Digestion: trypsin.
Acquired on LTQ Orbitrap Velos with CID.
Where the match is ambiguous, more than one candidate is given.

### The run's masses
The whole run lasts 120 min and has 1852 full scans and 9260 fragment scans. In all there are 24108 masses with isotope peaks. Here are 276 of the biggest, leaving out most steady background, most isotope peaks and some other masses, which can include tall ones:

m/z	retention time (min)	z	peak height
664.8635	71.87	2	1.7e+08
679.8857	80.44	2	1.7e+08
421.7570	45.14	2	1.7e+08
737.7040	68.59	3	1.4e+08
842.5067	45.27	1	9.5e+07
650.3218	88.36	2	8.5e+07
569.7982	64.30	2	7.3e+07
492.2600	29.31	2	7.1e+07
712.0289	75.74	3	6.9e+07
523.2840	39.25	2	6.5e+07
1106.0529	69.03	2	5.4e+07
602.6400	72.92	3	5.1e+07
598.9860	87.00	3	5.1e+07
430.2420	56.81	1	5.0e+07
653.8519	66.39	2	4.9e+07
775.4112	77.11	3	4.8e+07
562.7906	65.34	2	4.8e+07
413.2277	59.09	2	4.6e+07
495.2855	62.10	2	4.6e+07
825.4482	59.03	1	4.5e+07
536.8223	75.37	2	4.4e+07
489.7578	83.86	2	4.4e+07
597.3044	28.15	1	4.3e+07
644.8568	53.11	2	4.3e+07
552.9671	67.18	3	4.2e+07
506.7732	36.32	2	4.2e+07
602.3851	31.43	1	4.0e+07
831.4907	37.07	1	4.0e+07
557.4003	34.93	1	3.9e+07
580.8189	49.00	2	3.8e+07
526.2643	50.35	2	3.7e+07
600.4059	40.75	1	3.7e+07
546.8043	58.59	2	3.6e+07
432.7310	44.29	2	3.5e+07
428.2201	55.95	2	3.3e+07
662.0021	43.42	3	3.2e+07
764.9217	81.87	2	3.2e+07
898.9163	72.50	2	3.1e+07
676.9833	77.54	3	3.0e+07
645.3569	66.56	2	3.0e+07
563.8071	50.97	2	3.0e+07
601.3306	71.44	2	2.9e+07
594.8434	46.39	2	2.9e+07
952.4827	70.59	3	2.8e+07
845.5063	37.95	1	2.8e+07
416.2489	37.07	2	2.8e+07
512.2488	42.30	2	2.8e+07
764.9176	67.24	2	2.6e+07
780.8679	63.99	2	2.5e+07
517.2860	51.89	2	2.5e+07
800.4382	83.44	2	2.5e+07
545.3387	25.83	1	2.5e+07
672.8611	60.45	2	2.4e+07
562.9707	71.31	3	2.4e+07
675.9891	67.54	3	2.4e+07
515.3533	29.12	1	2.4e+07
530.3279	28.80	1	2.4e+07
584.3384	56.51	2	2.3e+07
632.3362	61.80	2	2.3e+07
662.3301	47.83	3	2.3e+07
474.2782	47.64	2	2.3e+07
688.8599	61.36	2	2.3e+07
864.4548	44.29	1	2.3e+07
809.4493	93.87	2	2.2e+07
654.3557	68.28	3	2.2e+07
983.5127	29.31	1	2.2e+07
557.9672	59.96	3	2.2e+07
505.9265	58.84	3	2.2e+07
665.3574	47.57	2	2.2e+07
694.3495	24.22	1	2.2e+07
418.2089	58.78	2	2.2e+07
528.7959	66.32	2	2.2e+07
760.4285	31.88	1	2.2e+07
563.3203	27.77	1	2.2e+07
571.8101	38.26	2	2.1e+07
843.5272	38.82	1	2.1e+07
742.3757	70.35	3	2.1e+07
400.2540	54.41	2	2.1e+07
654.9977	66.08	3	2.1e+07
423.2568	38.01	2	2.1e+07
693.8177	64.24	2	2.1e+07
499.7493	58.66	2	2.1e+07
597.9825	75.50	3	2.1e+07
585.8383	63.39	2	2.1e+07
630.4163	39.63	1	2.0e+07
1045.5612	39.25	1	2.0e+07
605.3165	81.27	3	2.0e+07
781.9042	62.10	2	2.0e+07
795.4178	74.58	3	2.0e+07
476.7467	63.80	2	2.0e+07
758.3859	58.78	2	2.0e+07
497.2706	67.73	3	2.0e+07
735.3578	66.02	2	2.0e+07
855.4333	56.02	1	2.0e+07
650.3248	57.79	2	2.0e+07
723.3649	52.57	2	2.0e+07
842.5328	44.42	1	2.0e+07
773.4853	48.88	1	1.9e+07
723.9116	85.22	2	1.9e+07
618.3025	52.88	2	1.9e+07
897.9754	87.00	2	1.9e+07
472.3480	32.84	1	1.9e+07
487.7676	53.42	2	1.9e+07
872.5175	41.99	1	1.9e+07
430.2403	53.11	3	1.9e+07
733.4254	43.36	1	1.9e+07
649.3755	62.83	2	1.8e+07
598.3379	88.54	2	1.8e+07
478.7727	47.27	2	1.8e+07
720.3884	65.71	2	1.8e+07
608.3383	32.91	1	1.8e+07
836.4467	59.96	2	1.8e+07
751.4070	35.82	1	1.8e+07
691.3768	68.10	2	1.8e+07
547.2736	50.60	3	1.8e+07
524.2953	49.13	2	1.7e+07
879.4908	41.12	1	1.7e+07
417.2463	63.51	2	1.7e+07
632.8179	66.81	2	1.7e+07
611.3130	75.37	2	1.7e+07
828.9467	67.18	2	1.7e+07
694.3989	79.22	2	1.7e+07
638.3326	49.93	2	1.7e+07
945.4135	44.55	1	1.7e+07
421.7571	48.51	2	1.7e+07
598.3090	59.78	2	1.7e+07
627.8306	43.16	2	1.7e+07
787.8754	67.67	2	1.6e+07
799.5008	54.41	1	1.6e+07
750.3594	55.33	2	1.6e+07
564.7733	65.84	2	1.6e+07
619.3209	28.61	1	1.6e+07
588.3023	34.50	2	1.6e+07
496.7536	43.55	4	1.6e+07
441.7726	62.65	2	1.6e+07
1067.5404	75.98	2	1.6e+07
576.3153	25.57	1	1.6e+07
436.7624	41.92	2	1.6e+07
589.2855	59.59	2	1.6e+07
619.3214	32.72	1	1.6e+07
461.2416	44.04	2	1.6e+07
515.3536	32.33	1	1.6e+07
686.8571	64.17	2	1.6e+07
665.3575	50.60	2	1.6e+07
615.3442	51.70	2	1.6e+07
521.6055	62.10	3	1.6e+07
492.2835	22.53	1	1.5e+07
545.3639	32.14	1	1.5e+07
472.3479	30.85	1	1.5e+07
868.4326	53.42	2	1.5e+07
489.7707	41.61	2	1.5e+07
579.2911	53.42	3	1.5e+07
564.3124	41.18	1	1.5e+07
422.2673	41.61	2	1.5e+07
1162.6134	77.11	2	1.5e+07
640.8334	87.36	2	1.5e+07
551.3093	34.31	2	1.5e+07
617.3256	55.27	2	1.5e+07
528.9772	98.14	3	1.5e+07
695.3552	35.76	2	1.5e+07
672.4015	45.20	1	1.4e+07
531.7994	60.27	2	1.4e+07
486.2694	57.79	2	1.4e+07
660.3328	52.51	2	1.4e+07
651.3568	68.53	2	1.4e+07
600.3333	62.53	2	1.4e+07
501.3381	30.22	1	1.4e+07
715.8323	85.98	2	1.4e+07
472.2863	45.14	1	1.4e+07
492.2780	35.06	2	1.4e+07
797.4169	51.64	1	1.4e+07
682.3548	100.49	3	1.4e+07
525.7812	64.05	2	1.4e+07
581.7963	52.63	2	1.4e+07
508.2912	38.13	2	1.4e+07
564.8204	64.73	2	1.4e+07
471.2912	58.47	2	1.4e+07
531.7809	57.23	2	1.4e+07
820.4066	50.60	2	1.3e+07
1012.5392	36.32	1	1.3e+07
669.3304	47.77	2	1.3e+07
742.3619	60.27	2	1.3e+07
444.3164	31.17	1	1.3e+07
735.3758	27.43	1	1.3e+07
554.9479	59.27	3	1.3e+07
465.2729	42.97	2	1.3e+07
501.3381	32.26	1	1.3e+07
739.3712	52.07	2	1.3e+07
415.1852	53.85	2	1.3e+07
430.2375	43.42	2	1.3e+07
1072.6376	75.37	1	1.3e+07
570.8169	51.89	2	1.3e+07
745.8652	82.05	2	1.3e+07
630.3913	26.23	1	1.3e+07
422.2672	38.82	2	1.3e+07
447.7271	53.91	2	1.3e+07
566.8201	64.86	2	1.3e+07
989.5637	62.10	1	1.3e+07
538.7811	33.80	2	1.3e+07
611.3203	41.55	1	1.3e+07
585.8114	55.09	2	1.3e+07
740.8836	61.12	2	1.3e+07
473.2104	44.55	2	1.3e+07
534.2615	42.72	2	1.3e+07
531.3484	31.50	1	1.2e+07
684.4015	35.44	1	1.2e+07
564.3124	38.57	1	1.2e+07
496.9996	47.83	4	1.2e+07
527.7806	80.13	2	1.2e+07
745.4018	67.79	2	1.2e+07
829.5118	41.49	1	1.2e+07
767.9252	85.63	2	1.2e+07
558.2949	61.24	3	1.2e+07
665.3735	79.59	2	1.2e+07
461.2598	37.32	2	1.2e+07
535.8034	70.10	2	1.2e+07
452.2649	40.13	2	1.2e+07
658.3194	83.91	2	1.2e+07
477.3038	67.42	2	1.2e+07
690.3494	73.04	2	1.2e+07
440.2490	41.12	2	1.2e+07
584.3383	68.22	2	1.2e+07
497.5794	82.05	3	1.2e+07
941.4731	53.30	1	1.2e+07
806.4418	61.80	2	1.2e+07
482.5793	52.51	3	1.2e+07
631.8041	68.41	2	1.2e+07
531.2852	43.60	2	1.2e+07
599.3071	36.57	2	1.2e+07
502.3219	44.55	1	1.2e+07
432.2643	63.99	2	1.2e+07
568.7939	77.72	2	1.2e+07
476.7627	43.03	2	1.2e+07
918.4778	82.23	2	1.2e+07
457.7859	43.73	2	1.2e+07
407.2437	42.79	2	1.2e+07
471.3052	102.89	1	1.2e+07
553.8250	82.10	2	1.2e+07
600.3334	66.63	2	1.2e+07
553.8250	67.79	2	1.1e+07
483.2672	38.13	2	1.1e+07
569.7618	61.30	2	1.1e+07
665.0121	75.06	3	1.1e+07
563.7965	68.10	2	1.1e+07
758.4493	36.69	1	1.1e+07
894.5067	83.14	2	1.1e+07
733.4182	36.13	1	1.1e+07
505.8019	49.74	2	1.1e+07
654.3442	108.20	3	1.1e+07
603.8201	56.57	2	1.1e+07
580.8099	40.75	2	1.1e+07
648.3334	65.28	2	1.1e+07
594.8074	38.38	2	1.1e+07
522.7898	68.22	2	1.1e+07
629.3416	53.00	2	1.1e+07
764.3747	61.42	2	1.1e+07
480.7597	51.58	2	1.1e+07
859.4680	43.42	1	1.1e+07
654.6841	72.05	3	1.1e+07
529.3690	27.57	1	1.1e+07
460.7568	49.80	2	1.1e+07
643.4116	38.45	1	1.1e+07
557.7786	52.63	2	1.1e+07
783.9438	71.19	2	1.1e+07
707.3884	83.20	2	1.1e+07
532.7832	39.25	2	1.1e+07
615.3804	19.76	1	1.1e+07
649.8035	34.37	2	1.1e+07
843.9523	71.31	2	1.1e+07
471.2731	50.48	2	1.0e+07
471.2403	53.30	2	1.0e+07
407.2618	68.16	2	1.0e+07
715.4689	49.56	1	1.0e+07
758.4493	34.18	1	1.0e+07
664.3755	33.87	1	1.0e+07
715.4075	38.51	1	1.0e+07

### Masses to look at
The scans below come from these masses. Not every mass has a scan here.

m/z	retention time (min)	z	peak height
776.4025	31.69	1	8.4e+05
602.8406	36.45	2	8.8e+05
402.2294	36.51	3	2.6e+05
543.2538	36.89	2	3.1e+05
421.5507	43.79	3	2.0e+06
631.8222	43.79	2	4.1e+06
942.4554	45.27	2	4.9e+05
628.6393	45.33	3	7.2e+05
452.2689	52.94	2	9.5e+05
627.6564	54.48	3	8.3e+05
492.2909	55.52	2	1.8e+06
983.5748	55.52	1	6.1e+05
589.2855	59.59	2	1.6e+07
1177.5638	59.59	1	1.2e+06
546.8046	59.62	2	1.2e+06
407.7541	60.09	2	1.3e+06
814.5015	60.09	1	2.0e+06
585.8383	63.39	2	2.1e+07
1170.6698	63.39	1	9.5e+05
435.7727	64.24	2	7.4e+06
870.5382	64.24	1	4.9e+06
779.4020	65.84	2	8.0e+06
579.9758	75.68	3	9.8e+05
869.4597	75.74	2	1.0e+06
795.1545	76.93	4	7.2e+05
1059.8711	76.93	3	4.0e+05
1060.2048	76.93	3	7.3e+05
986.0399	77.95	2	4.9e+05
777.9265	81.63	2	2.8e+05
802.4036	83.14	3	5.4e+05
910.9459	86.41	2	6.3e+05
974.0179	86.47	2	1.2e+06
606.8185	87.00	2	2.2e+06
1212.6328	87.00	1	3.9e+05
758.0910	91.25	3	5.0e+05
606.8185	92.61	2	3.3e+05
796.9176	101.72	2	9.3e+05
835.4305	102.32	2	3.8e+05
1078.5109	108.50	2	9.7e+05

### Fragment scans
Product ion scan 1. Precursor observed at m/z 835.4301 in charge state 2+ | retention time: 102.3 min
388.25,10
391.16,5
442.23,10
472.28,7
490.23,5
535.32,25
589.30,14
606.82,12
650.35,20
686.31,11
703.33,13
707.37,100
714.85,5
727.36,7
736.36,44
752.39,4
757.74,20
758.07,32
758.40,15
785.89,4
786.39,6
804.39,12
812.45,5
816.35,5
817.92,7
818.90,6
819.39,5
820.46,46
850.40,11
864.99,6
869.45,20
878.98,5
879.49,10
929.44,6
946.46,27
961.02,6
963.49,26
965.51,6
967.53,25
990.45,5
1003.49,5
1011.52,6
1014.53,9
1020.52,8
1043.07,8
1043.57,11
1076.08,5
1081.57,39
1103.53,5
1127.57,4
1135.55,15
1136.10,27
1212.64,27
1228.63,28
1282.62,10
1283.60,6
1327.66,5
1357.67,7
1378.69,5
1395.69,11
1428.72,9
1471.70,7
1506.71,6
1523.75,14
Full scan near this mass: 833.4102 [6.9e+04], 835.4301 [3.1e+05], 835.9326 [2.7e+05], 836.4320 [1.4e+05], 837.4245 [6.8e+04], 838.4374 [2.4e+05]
Best candidate: VVNEFNFLGDFLQK (0.99)
Peak identities: {"388.25": "y3", "535.32": "y4", "650.35": "y5", "707.37": "y6", "820.46": "y7", "967.53": "y8", "1081.57": "y9", "1228.63": "y10", "1357.67": "y11", "1471.70": "y12", "736.36": "y12^2", "785.89": "y13^2", "442.23": "b4", "589.30": "b5", "703.33": "b6", "850.40": "b7", "963.49": "b8", "1020.52": "b9", "1135.55": "b10", "1282.62": "b11", "1395.69": "b12", "1523.75": "b13", "727.36": "y12-18^2", "686.31": "b6-17", "946.46": "b8-17", "1003.49": "b9-17", "1506.71": "b13-17", "391.16": "NEF internal", "490.23": "VNEF internal", "786.39": "y13^2+i"}

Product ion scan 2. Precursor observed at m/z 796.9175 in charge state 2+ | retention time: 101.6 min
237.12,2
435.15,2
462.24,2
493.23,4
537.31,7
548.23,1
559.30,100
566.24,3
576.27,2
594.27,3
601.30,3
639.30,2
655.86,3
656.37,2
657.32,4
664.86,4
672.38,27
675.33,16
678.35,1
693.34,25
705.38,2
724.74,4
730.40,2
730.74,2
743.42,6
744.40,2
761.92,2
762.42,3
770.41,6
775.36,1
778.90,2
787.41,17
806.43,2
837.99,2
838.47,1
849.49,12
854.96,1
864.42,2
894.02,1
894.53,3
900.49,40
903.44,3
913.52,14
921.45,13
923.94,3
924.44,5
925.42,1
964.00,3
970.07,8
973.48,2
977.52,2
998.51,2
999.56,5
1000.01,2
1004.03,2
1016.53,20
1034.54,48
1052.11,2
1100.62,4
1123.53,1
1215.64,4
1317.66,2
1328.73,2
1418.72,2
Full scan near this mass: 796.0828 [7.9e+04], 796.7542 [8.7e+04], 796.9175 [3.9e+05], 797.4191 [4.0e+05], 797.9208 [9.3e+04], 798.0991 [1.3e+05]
Best candidate: TYLDTVLDLPWTR (0.99)
Peak identities: {"462.24": "y3", "559.30": "y4", "672.38": "y5", "787.41": "y6", "900.49": "y7", "999.56": "y8", "1215.64": "y10", "1328.73": "y11", "664.86": "y11^2", "493.23": "b4", "594.27": "b5", "693.34": "b6", "806.43": "b7", "921.45": "b8", "1034.54": "b9", "1317.66": "b11", "1418.72": "b12", "655.86": "y11-18^2", "576.27": "b5-18", "675.33": "b6-18", "903.44": "b8-18", "1016.53": "b9-18", "237.12": "a2"}

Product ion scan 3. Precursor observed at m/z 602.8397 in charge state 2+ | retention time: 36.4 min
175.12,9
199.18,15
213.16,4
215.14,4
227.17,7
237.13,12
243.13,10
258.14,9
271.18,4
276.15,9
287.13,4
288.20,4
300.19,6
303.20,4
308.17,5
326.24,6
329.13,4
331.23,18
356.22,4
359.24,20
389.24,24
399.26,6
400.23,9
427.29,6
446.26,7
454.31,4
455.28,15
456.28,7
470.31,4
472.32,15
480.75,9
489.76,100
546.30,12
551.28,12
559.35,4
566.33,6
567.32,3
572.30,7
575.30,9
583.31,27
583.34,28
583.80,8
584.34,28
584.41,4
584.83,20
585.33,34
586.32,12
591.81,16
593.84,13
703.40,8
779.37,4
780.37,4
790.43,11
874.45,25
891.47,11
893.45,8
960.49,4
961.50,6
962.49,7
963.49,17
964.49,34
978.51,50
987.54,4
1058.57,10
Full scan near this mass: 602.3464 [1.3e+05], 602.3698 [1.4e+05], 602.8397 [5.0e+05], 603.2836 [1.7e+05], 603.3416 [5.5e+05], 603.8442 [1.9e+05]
Best candidate: LISTSKEDLAK (0.99)
Peak identities: {"331.23": "y3", "446.26": "y4", "575.30": "y5", "703.40": "y6", "790.43": "y7", "891.47": "y8", "978.51": "y9", "489.76": "y9^2", "546.30": "y10^2", "227.17": "b2", "874.45": "b8", "987.54": "b9", "1058.57": "b10", "960.49": "y9-18", "480.75": "y9-18^2", "199.18": "a2", "593.84": "precursor-18^2"}

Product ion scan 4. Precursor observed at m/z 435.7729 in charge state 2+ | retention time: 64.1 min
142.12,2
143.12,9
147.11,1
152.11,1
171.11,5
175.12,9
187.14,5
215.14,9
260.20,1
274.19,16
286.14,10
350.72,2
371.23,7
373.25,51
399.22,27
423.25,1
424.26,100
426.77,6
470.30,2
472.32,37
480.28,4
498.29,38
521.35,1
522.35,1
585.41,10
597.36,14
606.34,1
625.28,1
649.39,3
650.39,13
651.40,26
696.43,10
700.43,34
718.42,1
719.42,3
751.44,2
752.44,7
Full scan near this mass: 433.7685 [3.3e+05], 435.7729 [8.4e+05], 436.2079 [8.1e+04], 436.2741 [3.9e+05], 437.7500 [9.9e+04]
Best candidate: GLDLVVVR (0.99)
Peak identities: {"175.12": "y1", "274.19": "y2", "373.25": "y3", "472.32": "y4", "585.41": "y5", "700.43": "y6", "350.72": "y6^2", "171.11": "b2", "286.14": "b3", "399.22": "b4", "498.29": "b5", "597.36": "b6", "696.43": "b7", "480.28": "b5-18", "143.12": "a2", "371.23": "a4", "470.30": "a5", "426.77": "precursor-18^2"}

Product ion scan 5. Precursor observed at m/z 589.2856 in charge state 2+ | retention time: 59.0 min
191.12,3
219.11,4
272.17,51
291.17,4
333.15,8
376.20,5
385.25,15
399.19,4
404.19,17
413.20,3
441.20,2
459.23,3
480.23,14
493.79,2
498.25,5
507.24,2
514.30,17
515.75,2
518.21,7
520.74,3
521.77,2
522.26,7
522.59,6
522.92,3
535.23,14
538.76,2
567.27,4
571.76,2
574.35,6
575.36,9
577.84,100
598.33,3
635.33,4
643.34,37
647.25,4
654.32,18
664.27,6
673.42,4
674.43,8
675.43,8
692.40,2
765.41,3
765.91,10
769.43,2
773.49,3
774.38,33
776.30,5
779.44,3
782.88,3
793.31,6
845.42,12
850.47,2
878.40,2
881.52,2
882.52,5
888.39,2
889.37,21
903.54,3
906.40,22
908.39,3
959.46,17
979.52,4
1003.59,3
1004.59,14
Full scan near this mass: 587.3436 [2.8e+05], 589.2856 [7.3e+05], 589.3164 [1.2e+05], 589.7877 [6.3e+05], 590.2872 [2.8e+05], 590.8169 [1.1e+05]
Best candidate: FANAMEEIPR (0.99)
Peak identities: {"272.17": "y2", "385.25": "y3", "514.30": "y4", "643.34": "y5", "774.38": "y6", "845.42": "y7", "959.46": "y8", "480.23": "y8^2", "515.75": "y9^2", "219.11": "b2", "333.15": "b3", "404.19": "b4", "535.23": "b5", "664.27": "b6", "793.31": "b7", "906.40": "b8", "507.24": "y9-17^2", "518.21": "b5-17", "647.25": "b6-17", "776.30": "b7-17", "888.39": "b8-18", "889.37": "b8-17", "191.12": "a2", "376.20": "a4", "878.40": "a8"}

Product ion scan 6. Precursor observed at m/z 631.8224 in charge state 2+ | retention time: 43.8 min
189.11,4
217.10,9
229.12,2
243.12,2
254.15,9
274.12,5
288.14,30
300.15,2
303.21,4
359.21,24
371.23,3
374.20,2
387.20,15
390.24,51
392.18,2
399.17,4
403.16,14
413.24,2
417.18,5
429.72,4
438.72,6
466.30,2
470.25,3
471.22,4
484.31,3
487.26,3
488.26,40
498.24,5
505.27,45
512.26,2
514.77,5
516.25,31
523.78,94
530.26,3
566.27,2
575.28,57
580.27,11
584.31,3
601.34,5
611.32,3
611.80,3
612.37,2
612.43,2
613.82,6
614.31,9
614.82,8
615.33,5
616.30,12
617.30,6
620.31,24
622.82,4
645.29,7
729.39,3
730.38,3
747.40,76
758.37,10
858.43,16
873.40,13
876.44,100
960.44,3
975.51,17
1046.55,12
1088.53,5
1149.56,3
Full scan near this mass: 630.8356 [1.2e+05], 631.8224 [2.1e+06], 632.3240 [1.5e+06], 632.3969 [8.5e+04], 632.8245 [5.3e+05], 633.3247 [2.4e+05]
Best candidate: ICAVELEDSKR (0.99)
Peak identities: {"303.21": "y2", "390.24": "y3", "505.27": "y4", "747.40": "y6", "374.20": "y6^2", "876.44": "y7", "438.72": "y7^2", "975.51": "y8", "488.26": "y8^2", "1046.55": "y9", "523.78": "y9^2", "1149.56": "y10", "575.28": "y10^2", "217.10": "b2", "288.14": "b3", "387.20": "b4", "516.25": "b5", "758.37": "b7", "873.40": "b8", "960.44": "b9", "1088.53": "b10", "487.26": "y4-18", "616.30": "y5-18", "729.39": "y6-18", "858.43": "y7-18", "429.72": "y7-18^2", "514.77": "y9-18^2", "498.24": "b5-18", "611.32": "b6-18", "189.11": "a2", "359.21": "a4", "730.38": "a7", "622.82": "precursor-18^2", "229.12": "VE internal", "274.12": "CAV internal", "300.15": "AVE internal", "403.16": "CAVE internal", "413.24": "AVEL internal"}

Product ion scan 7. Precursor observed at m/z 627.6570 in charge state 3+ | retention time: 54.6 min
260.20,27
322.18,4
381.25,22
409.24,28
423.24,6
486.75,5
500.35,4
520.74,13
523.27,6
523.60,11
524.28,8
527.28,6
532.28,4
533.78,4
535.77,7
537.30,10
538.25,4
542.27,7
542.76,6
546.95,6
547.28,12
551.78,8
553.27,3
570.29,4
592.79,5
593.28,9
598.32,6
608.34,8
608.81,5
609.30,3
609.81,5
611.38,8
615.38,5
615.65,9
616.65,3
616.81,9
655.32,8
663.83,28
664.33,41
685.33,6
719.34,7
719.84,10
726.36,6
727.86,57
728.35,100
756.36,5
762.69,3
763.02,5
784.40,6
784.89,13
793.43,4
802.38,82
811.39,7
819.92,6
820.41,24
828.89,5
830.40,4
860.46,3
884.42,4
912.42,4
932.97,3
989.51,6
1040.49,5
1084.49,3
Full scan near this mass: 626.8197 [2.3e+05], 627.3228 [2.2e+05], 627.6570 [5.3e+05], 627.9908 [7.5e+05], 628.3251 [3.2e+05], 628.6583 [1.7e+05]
Best candidate: QLAIEAANSTYSEKDLK (0.90)
Peak identities: {"260.20": "y2", "535.77": "y9^2", "592.79": "y10^2", "663.83": "y12^2", "728.35": "y13^2", "784.89": "y14^2", "523.60": "y14^3", "820.41": "y15^2", "547.28": "y15^3", "811.39": "b15^2", "655.32": "y12-17^2", "719.34": "y13-18^2", "719.84": "y13-17^2", "409.24": "b4-17", "537.30": "b5-18", "608.34": "b6-18", "802.38": "b15-18^2", "664.33": "y12^2+i"}

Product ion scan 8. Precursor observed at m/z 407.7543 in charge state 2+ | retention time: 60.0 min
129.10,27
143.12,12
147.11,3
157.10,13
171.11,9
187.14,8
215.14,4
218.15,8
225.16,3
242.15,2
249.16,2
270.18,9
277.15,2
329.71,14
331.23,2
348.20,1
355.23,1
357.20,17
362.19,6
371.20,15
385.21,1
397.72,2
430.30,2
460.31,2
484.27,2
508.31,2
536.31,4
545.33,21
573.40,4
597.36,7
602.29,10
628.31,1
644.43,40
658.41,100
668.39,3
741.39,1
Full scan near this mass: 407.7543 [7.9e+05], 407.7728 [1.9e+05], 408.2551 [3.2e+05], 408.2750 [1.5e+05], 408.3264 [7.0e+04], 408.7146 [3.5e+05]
Best candidate: GVIDVLAK (0.99)
Peak identities: {"147.11": "y1", "218.15": "y2", "331.23": "y3", "430.30": "y4", "545.33": "y5", "658.41": "y6", "329.71": "y6^2", "157.10": "b2", "270.18": "b3", "385.21": "b4", "484.27": "b5", "597.36": "b6", "668.39": "b7", "129.10": "a2"}

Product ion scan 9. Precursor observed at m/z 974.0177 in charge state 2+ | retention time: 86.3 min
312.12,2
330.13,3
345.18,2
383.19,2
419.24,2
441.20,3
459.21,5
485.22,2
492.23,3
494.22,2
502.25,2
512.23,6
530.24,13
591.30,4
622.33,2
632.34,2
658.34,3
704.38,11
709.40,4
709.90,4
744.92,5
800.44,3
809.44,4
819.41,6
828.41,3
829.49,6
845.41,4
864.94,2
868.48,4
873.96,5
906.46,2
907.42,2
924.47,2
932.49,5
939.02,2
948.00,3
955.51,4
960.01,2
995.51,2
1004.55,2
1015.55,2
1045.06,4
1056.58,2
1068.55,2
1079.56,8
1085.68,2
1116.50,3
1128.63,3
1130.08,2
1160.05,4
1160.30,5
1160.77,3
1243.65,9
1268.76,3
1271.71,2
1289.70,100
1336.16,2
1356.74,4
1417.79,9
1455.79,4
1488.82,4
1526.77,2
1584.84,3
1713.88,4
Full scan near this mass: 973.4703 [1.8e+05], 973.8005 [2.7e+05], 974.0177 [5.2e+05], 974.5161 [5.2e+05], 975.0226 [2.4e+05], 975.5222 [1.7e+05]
Best candidate: no reliable match

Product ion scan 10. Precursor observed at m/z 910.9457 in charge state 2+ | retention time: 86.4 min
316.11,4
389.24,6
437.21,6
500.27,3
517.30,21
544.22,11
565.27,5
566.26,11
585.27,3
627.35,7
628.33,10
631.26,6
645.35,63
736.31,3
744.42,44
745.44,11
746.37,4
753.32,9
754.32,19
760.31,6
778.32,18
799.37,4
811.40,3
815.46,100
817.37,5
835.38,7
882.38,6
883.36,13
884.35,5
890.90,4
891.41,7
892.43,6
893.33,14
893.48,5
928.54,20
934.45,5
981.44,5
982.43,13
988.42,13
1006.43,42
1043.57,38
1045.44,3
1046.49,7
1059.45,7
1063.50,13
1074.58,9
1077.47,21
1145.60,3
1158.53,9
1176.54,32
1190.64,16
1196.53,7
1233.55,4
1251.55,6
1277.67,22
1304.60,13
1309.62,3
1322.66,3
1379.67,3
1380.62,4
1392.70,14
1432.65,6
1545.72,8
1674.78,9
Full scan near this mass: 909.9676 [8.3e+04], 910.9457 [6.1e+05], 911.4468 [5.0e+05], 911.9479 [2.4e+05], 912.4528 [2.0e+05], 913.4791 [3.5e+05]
Best candidate: AEDLDSFDIAVQQLEK (0.99)
Peak identities: {"389.24": "y3", "517.30": "y4", "645.35": "y5", "744.42": "y6", "815.46": "y7", "928.54": "y8", "1043.57": "y9", "1190.64": "y10", "1277.67": "y11", "1392.70": "y12", "316.11": "b3", "544.22": "b5", "631.26": "b6", "778.32": "b7", "1006.43": "b9", "1077.47": "b10", "1176.54": "b11", "1304.60": "b12", "1432.65": "b13", "1674.78": "b15", "500.27": "y4-17", "627.35": "y5-18", "628.33": "y5-17", "760.31": "b7-18", "988.42": "b9-18", "1158.53": "b11-18"}

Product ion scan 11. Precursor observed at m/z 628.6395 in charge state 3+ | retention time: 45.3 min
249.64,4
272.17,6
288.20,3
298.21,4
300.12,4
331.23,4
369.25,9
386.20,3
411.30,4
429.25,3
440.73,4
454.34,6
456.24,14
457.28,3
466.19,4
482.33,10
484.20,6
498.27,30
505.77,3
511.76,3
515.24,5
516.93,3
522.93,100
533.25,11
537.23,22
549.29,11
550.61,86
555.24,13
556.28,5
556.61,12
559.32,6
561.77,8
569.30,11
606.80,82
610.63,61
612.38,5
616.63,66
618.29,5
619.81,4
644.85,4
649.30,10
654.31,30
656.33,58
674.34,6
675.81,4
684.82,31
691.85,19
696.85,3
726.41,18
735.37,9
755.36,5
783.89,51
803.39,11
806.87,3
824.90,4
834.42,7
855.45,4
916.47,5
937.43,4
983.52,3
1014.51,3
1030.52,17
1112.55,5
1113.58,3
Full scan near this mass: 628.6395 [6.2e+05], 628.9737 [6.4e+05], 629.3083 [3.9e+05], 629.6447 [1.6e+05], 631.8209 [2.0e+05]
Best candidate: ESTPSAVDSVRGEAPEPR (0.99)
Peak identities: {"272.17": "y2", "498.27": "y4", "249.64": "y4^2", "569.30": "y5", "755.36": "y7", "456.24": "y8^2", "505.77": "y9^2", "549.29": "y10^2", "606.80": "y11^2", "656.33": "y12^2", "691.85": "y13^2", "735.37": "y14^2", "783.89": "y15^2", "522.93": "y15^3", "834.42": "y16^2", "556.61": "y16^3", "806.87": "b16^2", "300.12": "b3-18", "484.20": "b5-18", "555.24": "b6-18", "654.31": "b7-18", "649.30": "b13-18^2", "684.82": "b14-18^2"}

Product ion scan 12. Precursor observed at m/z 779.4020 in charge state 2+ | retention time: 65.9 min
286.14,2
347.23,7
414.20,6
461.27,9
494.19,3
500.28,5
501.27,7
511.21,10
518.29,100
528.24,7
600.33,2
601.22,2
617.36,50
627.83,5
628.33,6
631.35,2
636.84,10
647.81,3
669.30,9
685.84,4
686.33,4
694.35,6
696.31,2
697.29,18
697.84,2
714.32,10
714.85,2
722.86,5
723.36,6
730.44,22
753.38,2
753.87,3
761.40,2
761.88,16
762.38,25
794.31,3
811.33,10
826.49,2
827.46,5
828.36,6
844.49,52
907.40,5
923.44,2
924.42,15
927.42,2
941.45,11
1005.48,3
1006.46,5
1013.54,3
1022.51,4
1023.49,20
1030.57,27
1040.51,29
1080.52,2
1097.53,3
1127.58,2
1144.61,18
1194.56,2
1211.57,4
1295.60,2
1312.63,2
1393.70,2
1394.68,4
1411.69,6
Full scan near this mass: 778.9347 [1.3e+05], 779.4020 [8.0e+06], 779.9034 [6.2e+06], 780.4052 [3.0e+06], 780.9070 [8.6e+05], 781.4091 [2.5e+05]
Best candidate: IGDQNWNLVGNTVK (0.99)
Peak identities: {"347.23": "y3", "461.27": "y4", "518.29": "y5", "617.36": "y6", "730.44": "y7", "844.49": "y8", "1030.57": "y9", "1144.61": "y10", "636.84": "y11^2", "694.35": "y12^2", "722.86": "y13^2", "286.14": "b3", "414.20": "b4", "528.24": "b5", "714.32": "b6", "828.36": "b7", "941.45": "b8", "1040.51": "b9", "1097.53": "b10", "1211.57": "b11", "1312.63": "b12", "1411.69": "b13", "500.28": "y5-18", "501.27": "y5-17", "600.33": "y6-17", "827.46": "y8-17", "1013.54": "y9-17", "1127.58": "y10-17", "627.83": "y11-18^2", "628.33": "y11-17^2", "685.84": "y12-17^2", "511.21": "b5-17", "696.31": "b6-18", "697.29": "b6-17", "811.33": "b7-17", "923.44": "b8-18", "924.42": "b8-17", "1022.51": "b9-18", "1023.49": "b9-17", "1080.52": "b10-17", "1194.56": "b11-17", "1295.60": "b12-17", "1394.68": "b13-17", "723.36": "y13^2+i"}

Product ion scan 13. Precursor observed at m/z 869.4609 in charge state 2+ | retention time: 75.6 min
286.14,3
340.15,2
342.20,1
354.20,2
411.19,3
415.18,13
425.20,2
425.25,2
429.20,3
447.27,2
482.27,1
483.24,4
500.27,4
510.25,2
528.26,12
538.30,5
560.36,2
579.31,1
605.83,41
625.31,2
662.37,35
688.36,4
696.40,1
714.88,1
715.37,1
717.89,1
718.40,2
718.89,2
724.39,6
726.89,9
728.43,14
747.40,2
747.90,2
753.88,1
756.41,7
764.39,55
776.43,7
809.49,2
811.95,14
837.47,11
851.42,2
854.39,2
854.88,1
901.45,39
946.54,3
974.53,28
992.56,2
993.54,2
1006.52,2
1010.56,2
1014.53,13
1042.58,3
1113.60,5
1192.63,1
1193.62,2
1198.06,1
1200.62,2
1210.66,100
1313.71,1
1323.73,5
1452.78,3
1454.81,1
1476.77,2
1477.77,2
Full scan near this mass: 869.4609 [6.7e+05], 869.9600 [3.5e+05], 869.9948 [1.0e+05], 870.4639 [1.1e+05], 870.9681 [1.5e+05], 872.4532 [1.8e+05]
Best candidate: DAVELPVLHPELYSR (0.99)
Peak identities: {"538.30": "y4", "764.39": "y6", "901.45": "y7", "1014.53": "y8", "1113.60": "y9", "1210.66": "y10", "605.83": "y10^2", "1323.73": "y11", "662.37": "y11^2", "1452.78": "y12", "726.89": "y12^2", "776.43": "y13^2", "811.95": "y14^2", "286.14": "b3", "415.18": "b4", "528.26": "b5", "625.31": "b6", "724.39": "b7", "837.47": "b8", "974.53": "b9", "1200.62": "b11", "1313.71": "b12", "1476.77": "b13", "1192.63": "y10-18", "717.89": "y12-18^2", "510.25": "b5-18", "500.27": "a5", "946.54": "a9", "342.20": "VEL internal", "447.27": "PVLH internal"}

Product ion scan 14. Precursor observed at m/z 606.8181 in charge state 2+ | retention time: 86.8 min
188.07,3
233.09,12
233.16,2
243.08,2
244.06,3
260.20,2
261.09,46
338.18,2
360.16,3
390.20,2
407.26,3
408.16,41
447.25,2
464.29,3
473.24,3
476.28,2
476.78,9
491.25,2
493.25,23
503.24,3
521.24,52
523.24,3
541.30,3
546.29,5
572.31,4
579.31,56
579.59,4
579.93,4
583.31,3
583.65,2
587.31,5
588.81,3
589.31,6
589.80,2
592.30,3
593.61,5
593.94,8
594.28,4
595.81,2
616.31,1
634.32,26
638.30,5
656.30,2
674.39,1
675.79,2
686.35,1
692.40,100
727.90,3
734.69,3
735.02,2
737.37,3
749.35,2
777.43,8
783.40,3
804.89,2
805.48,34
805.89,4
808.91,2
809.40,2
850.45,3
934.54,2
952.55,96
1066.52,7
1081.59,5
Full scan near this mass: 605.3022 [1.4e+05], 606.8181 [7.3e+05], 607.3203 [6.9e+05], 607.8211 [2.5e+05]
Best candidate: MEFIIN(deam)GFIK (0.99)
Peak identities: {"260.20": "y2", "407.26": "y3", "464.29": "y4", "579.31": "y5", "692.40": "y6", "805.48": "y7", "952.55": "y8", "476.78": "y8^2", "1081.59": "y9", "541.30": "y9^2", "261.09": "b2", "408.16": "b3", "521.24": "b4", "634.32": "b5", "749.35": "b6", "1066.52": "b9", "243.08": "b2-18", "616.31": "b5-18", "233.09": "a2", "493.25": "a4", "390.20": "EFI internal"}

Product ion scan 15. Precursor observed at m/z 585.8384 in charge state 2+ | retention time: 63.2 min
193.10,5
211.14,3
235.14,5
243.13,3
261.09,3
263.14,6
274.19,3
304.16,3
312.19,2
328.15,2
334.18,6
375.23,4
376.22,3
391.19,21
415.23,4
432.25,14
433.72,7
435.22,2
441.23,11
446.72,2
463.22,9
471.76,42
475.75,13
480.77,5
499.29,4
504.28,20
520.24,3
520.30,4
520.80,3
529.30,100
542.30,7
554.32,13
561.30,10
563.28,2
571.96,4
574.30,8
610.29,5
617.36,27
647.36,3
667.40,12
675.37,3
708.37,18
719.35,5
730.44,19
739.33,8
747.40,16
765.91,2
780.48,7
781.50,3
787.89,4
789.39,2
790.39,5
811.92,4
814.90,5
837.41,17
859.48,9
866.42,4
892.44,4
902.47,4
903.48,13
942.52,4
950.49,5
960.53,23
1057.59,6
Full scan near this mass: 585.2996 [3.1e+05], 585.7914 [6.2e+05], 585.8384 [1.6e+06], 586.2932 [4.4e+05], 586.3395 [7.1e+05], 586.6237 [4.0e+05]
Best candidate: IPTEILISER (0.99)
Peak identities: {"304.16": "y2", "391.19": "y3", "504.28": "y4", "617.36": "y5", "730.44": "y6", "859.48": "y7", "960.53": "y8", "480.77": "y8^2", "1057.59": "y9", "529.30": "y9^2", "211.14": "b2", "312.19": "b3", "441.23": "b4", "554.32": "b5", "667.40": "b6", "780.48": "b7", "942.52": "y8-18", "471.76": "y8-18^2", "243.13": "EI internal", "328.15": "PTE internal"}

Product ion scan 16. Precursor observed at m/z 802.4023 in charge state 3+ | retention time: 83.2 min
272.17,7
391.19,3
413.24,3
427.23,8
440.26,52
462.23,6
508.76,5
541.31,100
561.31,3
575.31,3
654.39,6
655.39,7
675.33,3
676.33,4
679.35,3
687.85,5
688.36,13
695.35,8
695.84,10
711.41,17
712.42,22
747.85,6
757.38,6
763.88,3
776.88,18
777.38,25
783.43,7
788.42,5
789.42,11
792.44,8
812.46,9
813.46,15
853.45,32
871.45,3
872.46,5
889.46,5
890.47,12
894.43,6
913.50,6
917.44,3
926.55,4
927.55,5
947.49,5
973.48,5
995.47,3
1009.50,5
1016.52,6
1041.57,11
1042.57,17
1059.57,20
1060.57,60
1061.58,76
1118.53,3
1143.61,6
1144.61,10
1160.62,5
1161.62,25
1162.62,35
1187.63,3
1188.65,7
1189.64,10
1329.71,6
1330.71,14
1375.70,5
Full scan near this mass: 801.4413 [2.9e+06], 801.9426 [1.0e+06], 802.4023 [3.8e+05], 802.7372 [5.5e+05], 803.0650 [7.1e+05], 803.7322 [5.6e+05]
Best candidate: not identified

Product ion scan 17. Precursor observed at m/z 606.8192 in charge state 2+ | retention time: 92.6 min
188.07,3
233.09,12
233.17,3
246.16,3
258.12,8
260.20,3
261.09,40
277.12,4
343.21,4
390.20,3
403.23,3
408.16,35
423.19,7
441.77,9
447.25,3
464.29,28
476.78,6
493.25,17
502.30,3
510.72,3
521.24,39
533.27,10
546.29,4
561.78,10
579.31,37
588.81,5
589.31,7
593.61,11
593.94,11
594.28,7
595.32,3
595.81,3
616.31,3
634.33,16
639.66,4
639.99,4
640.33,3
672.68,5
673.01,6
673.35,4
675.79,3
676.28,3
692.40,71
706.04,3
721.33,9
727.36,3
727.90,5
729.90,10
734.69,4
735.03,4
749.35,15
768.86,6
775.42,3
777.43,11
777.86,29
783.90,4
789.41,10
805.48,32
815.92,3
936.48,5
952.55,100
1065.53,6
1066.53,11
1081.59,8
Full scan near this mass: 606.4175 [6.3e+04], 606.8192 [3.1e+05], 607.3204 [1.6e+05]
Same precursor as scan 14, but 6 min later. Recurring here: that scan's y2, y4, y5, y6, y7, y8, y8^2 and y9.
Best candidate: MEFIIN(deam)GFIK (0.99)
Peak identities: {"260.20": "y2", "464.29": "y4", "579.31": "y5", "692.40": "y6", "805.48": "y7", "952.55": "y8", "476.78": "y8^2", "1081.59": "y9", "261.09": "b2", "408.16": "b3", "521.24": "b4", "634.33": "b5", "749.35": "b6", "1066.53": "b9", "616.31": "b5-18", "233.09": "a2", "493.25": "a4", "277.12": "EF internal", "390.20": "EFI internal"}

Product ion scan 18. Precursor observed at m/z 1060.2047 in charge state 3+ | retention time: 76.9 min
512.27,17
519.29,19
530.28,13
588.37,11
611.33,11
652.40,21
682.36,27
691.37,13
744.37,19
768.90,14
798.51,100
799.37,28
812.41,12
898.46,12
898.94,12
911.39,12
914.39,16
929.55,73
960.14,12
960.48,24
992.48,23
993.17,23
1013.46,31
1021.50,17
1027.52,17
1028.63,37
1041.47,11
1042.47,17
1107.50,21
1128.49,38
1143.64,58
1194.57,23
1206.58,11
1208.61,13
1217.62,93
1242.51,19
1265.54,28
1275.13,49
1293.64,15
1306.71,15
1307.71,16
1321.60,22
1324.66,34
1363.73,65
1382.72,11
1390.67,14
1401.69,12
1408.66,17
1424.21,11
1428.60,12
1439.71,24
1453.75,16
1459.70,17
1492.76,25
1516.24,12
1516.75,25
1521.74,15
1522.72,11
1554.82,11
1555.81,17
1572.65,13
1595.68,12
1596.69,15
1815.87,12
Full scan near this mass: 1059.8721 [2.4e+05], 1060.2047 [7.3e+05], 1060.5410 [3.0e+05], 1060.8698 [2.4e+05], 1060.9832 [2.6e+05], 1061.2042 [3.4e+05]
Best candidate: VTVTEVDPVKANEATMEGYDVMPIKEALK picked at isotope +1 (0.99)
Peak identities: {"588.37": "y5", "798.51": "y7", "929.55": "y8", "1028.63": "y9", "1143.64": "y10", "1306.71": "y11", "1363.73": "y12", "682.36": "y12^2", "1492.76": "y13", "812.41": "y14^2", "898.46": "y16^2", "1217.62": "y22^2", "1275.13": "y23^2", "1324.66": "y24^2", "1439.71": "y26^2", "960.14": "y26^3", "993.17": "y27^3", "530.28": "b5", "744.37": "b7", "1382.72": "b13", "1453.75": "b14", "1554.82": "b15", "1424.21": "b26^2", "1459.70": "b27^2", "1516.24": "b28^2", "1208.61": "y22-18^2", "512.27": "b5-18", "611.33": "b6-18", "768.90": "b15-18^2", "898.94": "b17-18^2", "652.40": "PIKEAL internal", "960.48": "y26^3+i", "1307.71": "y11+i", "1516.75": "b28^2+i", "1555.81": "b15+i"}

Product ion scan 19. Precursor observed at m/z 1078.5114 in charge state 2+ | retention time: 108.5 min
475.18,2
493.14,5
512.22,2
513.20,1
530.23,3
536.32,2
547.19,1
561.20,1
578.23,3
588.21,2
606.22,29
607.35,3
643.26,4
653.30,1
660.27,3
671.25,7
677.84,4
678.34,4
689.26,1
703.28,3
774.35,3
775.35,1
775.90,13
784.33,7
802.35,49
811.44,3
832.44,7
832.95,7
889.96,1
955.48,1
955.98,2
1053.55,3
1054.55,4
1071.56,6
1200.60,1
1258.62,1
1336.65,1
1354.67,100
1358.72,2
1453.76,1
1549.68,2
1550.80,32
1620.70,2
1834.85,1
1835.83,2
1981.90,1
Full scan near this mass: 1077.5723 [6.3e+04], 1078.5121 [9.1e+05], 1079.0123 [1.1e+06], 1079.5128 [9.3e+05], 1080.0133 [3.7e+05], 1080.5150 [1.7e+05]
Best candidate: DMMDLPVPGQ(deam)PYGFATLFR (0.99)
Peak identities: {"536.32": "y4", "607.35": "y5", "811.44": "y7", "1071.56": "y9", "1200.60": "y10", "1354.67": "y12", "677.84": "y12^2", "1550.80": "y14", "775.90": "y14^2", "832.44": "y15^2", "889.96": "y16^2", "955.48": "y17^2", "493.14": "b4", "606.22": "b5", "703.28": "b6", "802.35": "b7", "1620.70": "b15", "1834.85": "b17", "1981.90": "b18", "1053.55": "y9-18", "588.21": "b5-18", "784.33": "b7-18", "578.23": "a5", "774.35": "a7", "678.34": "y12^2+i", "832.95": "y15^2+i", "955.98": "y17^2+i"}

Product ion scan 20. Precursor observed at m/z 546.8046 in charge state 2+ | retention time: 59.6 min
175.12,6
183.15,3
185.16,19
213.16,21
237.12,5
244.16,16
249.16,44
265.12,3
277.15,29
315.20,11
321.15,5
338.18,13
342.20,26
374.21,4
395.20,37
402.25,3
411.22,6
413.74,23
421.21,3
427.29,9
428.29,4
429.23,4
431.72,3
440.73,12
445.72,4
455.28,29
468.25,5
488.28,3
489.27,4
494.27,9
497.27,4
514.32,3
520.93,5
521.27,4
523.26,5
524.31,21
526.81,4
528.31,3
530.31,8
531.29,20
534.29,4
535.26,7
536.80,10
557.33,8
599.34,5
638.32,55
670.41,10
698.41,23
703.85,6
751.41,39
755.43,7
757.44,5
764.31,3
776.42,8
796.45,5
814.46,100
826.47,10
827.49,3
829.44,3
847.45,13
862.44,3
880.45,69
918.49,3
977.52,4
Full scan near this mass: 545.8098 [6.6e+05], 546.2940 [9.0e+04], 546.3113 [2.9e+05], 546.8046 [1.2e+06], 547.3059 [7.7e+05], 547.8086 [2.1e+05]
Best candidate: VLEISGVGYR (0.99)
Peak identities: {"175.12": "y1", "338.18": "y2", "395.20": "y3", "494.27": "y4", "638.32": "y6", "751.41": "y7", "880.45": "y8", "440.73": "y8^2", "497.27": "y9^2", "213.16": "b2", "342.20": "b3", "455.28": "b4", "599.34": "b6", "698.41": "b7", "755.43": "b8", "918.49": "b9", "321.15": "y2-17", "862.44": "y8-18", "431.72": "y8-18^2", "524.31": "b5-18", "185.16": "a2", "427.29": "a4", "670.41": "a7"}

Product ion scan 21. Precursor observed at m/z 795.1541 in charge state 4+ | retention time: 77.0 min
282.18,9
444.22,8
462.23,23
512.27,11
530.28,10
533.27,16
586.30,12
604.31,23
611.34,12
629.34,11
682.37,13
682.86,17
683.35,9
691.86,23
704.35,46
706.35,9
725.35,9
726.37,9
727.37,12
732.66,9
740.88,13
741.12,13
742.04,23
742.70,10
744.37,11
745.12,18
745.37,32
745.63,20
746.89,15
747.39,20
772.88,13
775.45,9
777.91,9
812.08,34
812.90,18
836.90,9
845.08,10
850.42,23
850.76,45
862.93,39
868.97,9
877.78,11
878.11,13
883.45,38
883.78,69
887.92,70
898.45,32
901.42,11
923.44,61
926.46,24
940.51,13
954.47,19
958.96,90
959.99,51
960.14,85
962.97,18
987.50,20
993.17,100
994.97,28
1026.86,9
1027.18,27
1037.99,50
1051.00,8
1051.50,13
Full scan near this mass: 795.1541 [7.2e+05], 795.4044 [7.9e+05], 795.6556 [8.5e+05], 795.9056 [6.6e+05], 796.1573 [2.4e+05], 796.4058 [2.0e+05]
Best candidate: VTVTEVDPVKANEATMEGYDVMPIKEALK (0.99)
Peak identities: {"682.37": "y12^2", "746.89": "y13^2", "862.93": "y15^2", "898.45": "y16^2", "962.97": "y17^2", "812.08": "y22^3", "850.42": "y23^3", "883.45": "y24^3", "926.46": "y25^3", "960.14": "y26^3", "993.17": "y27^3", "745.12": "y27^4", "1026.86": "y28^3", "530.28": "b5", "629.34": "b6", "744.37": "b7", "940.51": "b9", "691.86": "b13^2", "727.37": "b14^2", "777.91": "b15^2", "954.47": "y17-17^2", "282.18": "b3-18", "512.27": "b5-18", "611.34": "b6-18", "726.37": "b7-18", "682.86": "b13-18^2", "683.35": "b13-17^2", "745.37": "y27^4+i", "745.63": "y27^4+2i", "850.76": "y23^3+i", "883.78": "y24^3+i"}

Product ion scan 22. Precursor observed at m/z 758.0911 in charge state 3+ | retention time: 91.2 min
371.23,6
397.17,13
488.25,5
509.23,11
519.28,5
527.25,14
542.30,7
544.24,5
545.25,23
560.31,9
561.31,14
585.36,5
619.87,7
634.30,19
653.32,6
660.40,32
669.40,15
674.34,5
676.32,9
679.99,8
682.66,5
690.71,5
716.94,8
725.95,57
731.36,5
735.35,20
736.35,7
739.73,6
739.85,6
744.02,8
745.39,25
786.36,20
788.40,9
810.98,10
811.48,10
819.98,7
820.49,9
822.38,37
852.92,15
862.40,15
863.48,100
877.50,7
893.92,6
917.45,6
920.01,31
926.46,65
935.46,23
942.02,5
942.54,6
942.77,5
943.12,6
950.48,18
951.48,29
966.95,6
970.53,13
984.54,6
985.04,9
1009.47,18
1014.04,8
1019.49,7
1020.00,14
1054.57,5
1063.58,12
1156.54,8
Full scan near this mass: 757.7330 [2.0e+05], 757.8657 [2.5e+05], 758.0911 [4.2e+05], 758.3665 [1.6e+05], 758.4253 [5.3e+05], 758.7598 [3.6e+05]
Best candidate: TIQ(deam)LKPVGTVLSVLSTDEGSVK (0.90)
Peak identities: {"519.28": "y5", "634.30": "y6", "735.35": "y7", "822.38": "y8", "935.46": "y9", "585.36": "b5", "619.87": "b12^2", "669.40": "b13^2", "725.95": "b14^2", "819.98": "b16^2", "877.50": "b17^2", "942.02": "b18^2", "970.53": "b19^2", "1014.04": "b20^2", "1063.58": "b21^2", "917.45": "y9-18", "820.49": "b8-18", "660.40": "b13-18^2", "716.94": "b14-18^2", "810.98": "b16-18^2", "1054.57": "b21-18^2", "371.23": "Q(deam)LK internal", "811.48": "b16-18^2+i"}

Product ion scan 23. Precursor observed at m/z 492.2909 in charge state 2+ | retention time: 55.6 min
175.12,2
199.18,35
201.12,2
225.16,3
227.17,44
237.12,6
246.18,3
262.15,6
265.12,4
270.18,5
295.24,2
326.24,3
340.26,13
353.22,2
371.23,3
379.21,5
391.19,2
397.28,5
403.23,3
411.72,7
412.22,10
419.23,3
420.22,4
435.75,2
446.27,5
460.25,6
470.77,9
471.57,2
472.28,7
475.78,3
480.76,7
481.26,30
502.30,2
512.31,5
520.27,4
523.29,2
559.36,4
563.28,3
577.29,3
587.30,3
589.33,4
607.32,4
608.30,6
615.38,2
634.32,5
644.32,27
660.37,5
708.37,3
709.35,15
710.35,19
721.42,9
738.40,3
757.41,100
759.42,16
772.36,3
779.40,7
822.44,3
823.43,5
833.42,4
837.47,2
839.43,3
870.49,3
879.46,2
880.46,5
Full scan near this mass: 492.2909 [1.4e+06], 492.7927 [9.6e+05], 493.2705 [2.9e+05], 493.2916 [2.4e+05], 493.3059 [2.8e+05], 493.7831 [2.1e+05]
Best candidate: ILLGDPEVK (0.99)
Peak identities: {"246.18": "y2", "472.28": "y4", "587.30": "y5", "644.32": "y6", "757.41": "y7", "379.21": "y7^2", "870.49": "y8", "435.75": "y8^2", "227.17": "b2", "340.26": "b3", "397.28": "b4", "512.31": "b5", "738.40": "b7", "837.47": "b8", "199.18": "a2"}

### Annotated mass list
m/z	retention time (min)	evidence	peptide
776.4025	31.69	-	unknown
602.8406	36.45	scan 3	LISTSKEDLAK
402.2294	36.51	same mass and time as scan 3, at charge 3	LISTSKEDLAK
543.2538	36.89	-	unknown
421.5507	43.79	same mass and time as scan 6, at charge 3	ICAVELEDSKR
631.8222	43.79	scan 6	ICAVELEDSKR
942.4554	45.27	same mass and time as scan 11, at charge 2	ESTPSAVDSVRGEAPEPR
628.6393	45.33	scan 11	ESTPSAVDSVRGEAPEPR
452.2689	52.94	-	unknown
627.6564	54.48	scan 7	QLAIEAANSTYSEKDLK
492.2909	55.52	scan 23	ILLGDPEVK
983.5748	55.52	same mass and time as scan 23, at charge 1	ILLGDPEVK
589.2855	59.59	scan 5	FANAMEEIPR
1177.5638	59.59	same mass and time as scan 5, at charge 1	FANAMEEIPR
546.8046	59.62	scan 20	VLEISGVGYR
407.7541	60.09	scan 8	GVIDVLAK
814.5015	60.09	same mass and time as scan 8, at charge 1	GVIDVLAK
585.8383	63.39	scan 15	IPTEILISER
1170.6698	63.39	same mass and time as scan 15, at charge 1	IPTEILISER
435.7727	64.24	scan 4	GLDLVVVR
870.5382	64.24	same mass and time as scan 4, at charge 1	GLDLVVVR
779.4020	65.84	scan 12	IGDQNWNLVGNTVK
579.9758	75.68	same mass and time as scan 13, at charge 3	DAVELPVLHPELYSR
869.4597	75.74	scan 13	DAVELPVLHPELYSR
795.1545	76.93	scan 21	VTVTEVDPVKANEATMEGYDVMPIKEALK
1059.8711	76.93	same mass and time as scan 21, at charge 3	VTVTEVDPVKANEATMEGYDVMPIKEALK
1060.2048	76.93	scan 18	VTVTEVDPVKANEATMEGYDVMPIKEALK picked at isotope +1
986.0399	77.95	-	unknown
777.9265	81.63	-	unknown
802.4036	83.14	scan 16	unknown
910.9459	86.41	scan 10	AEDLDSFDIAVQQLEK
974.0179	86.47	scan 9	unknown
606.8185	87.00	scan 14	MEFIIN(deam)GFIK
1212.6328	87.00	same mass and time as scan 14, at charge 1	MEFIIN(deam)GFIK
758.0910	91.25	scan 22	TIQ(deam)LKPVGTVLSVLSTDEGSVK
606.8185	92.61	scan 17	MEFIIN(deam)GFIK
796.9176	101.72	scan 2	TYLDTVLDLPWTR
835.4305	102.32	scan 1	VVNEFNFLGDFLQK
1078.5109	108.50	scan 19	DMMDLPVPGQ(deam)PYGFATLFR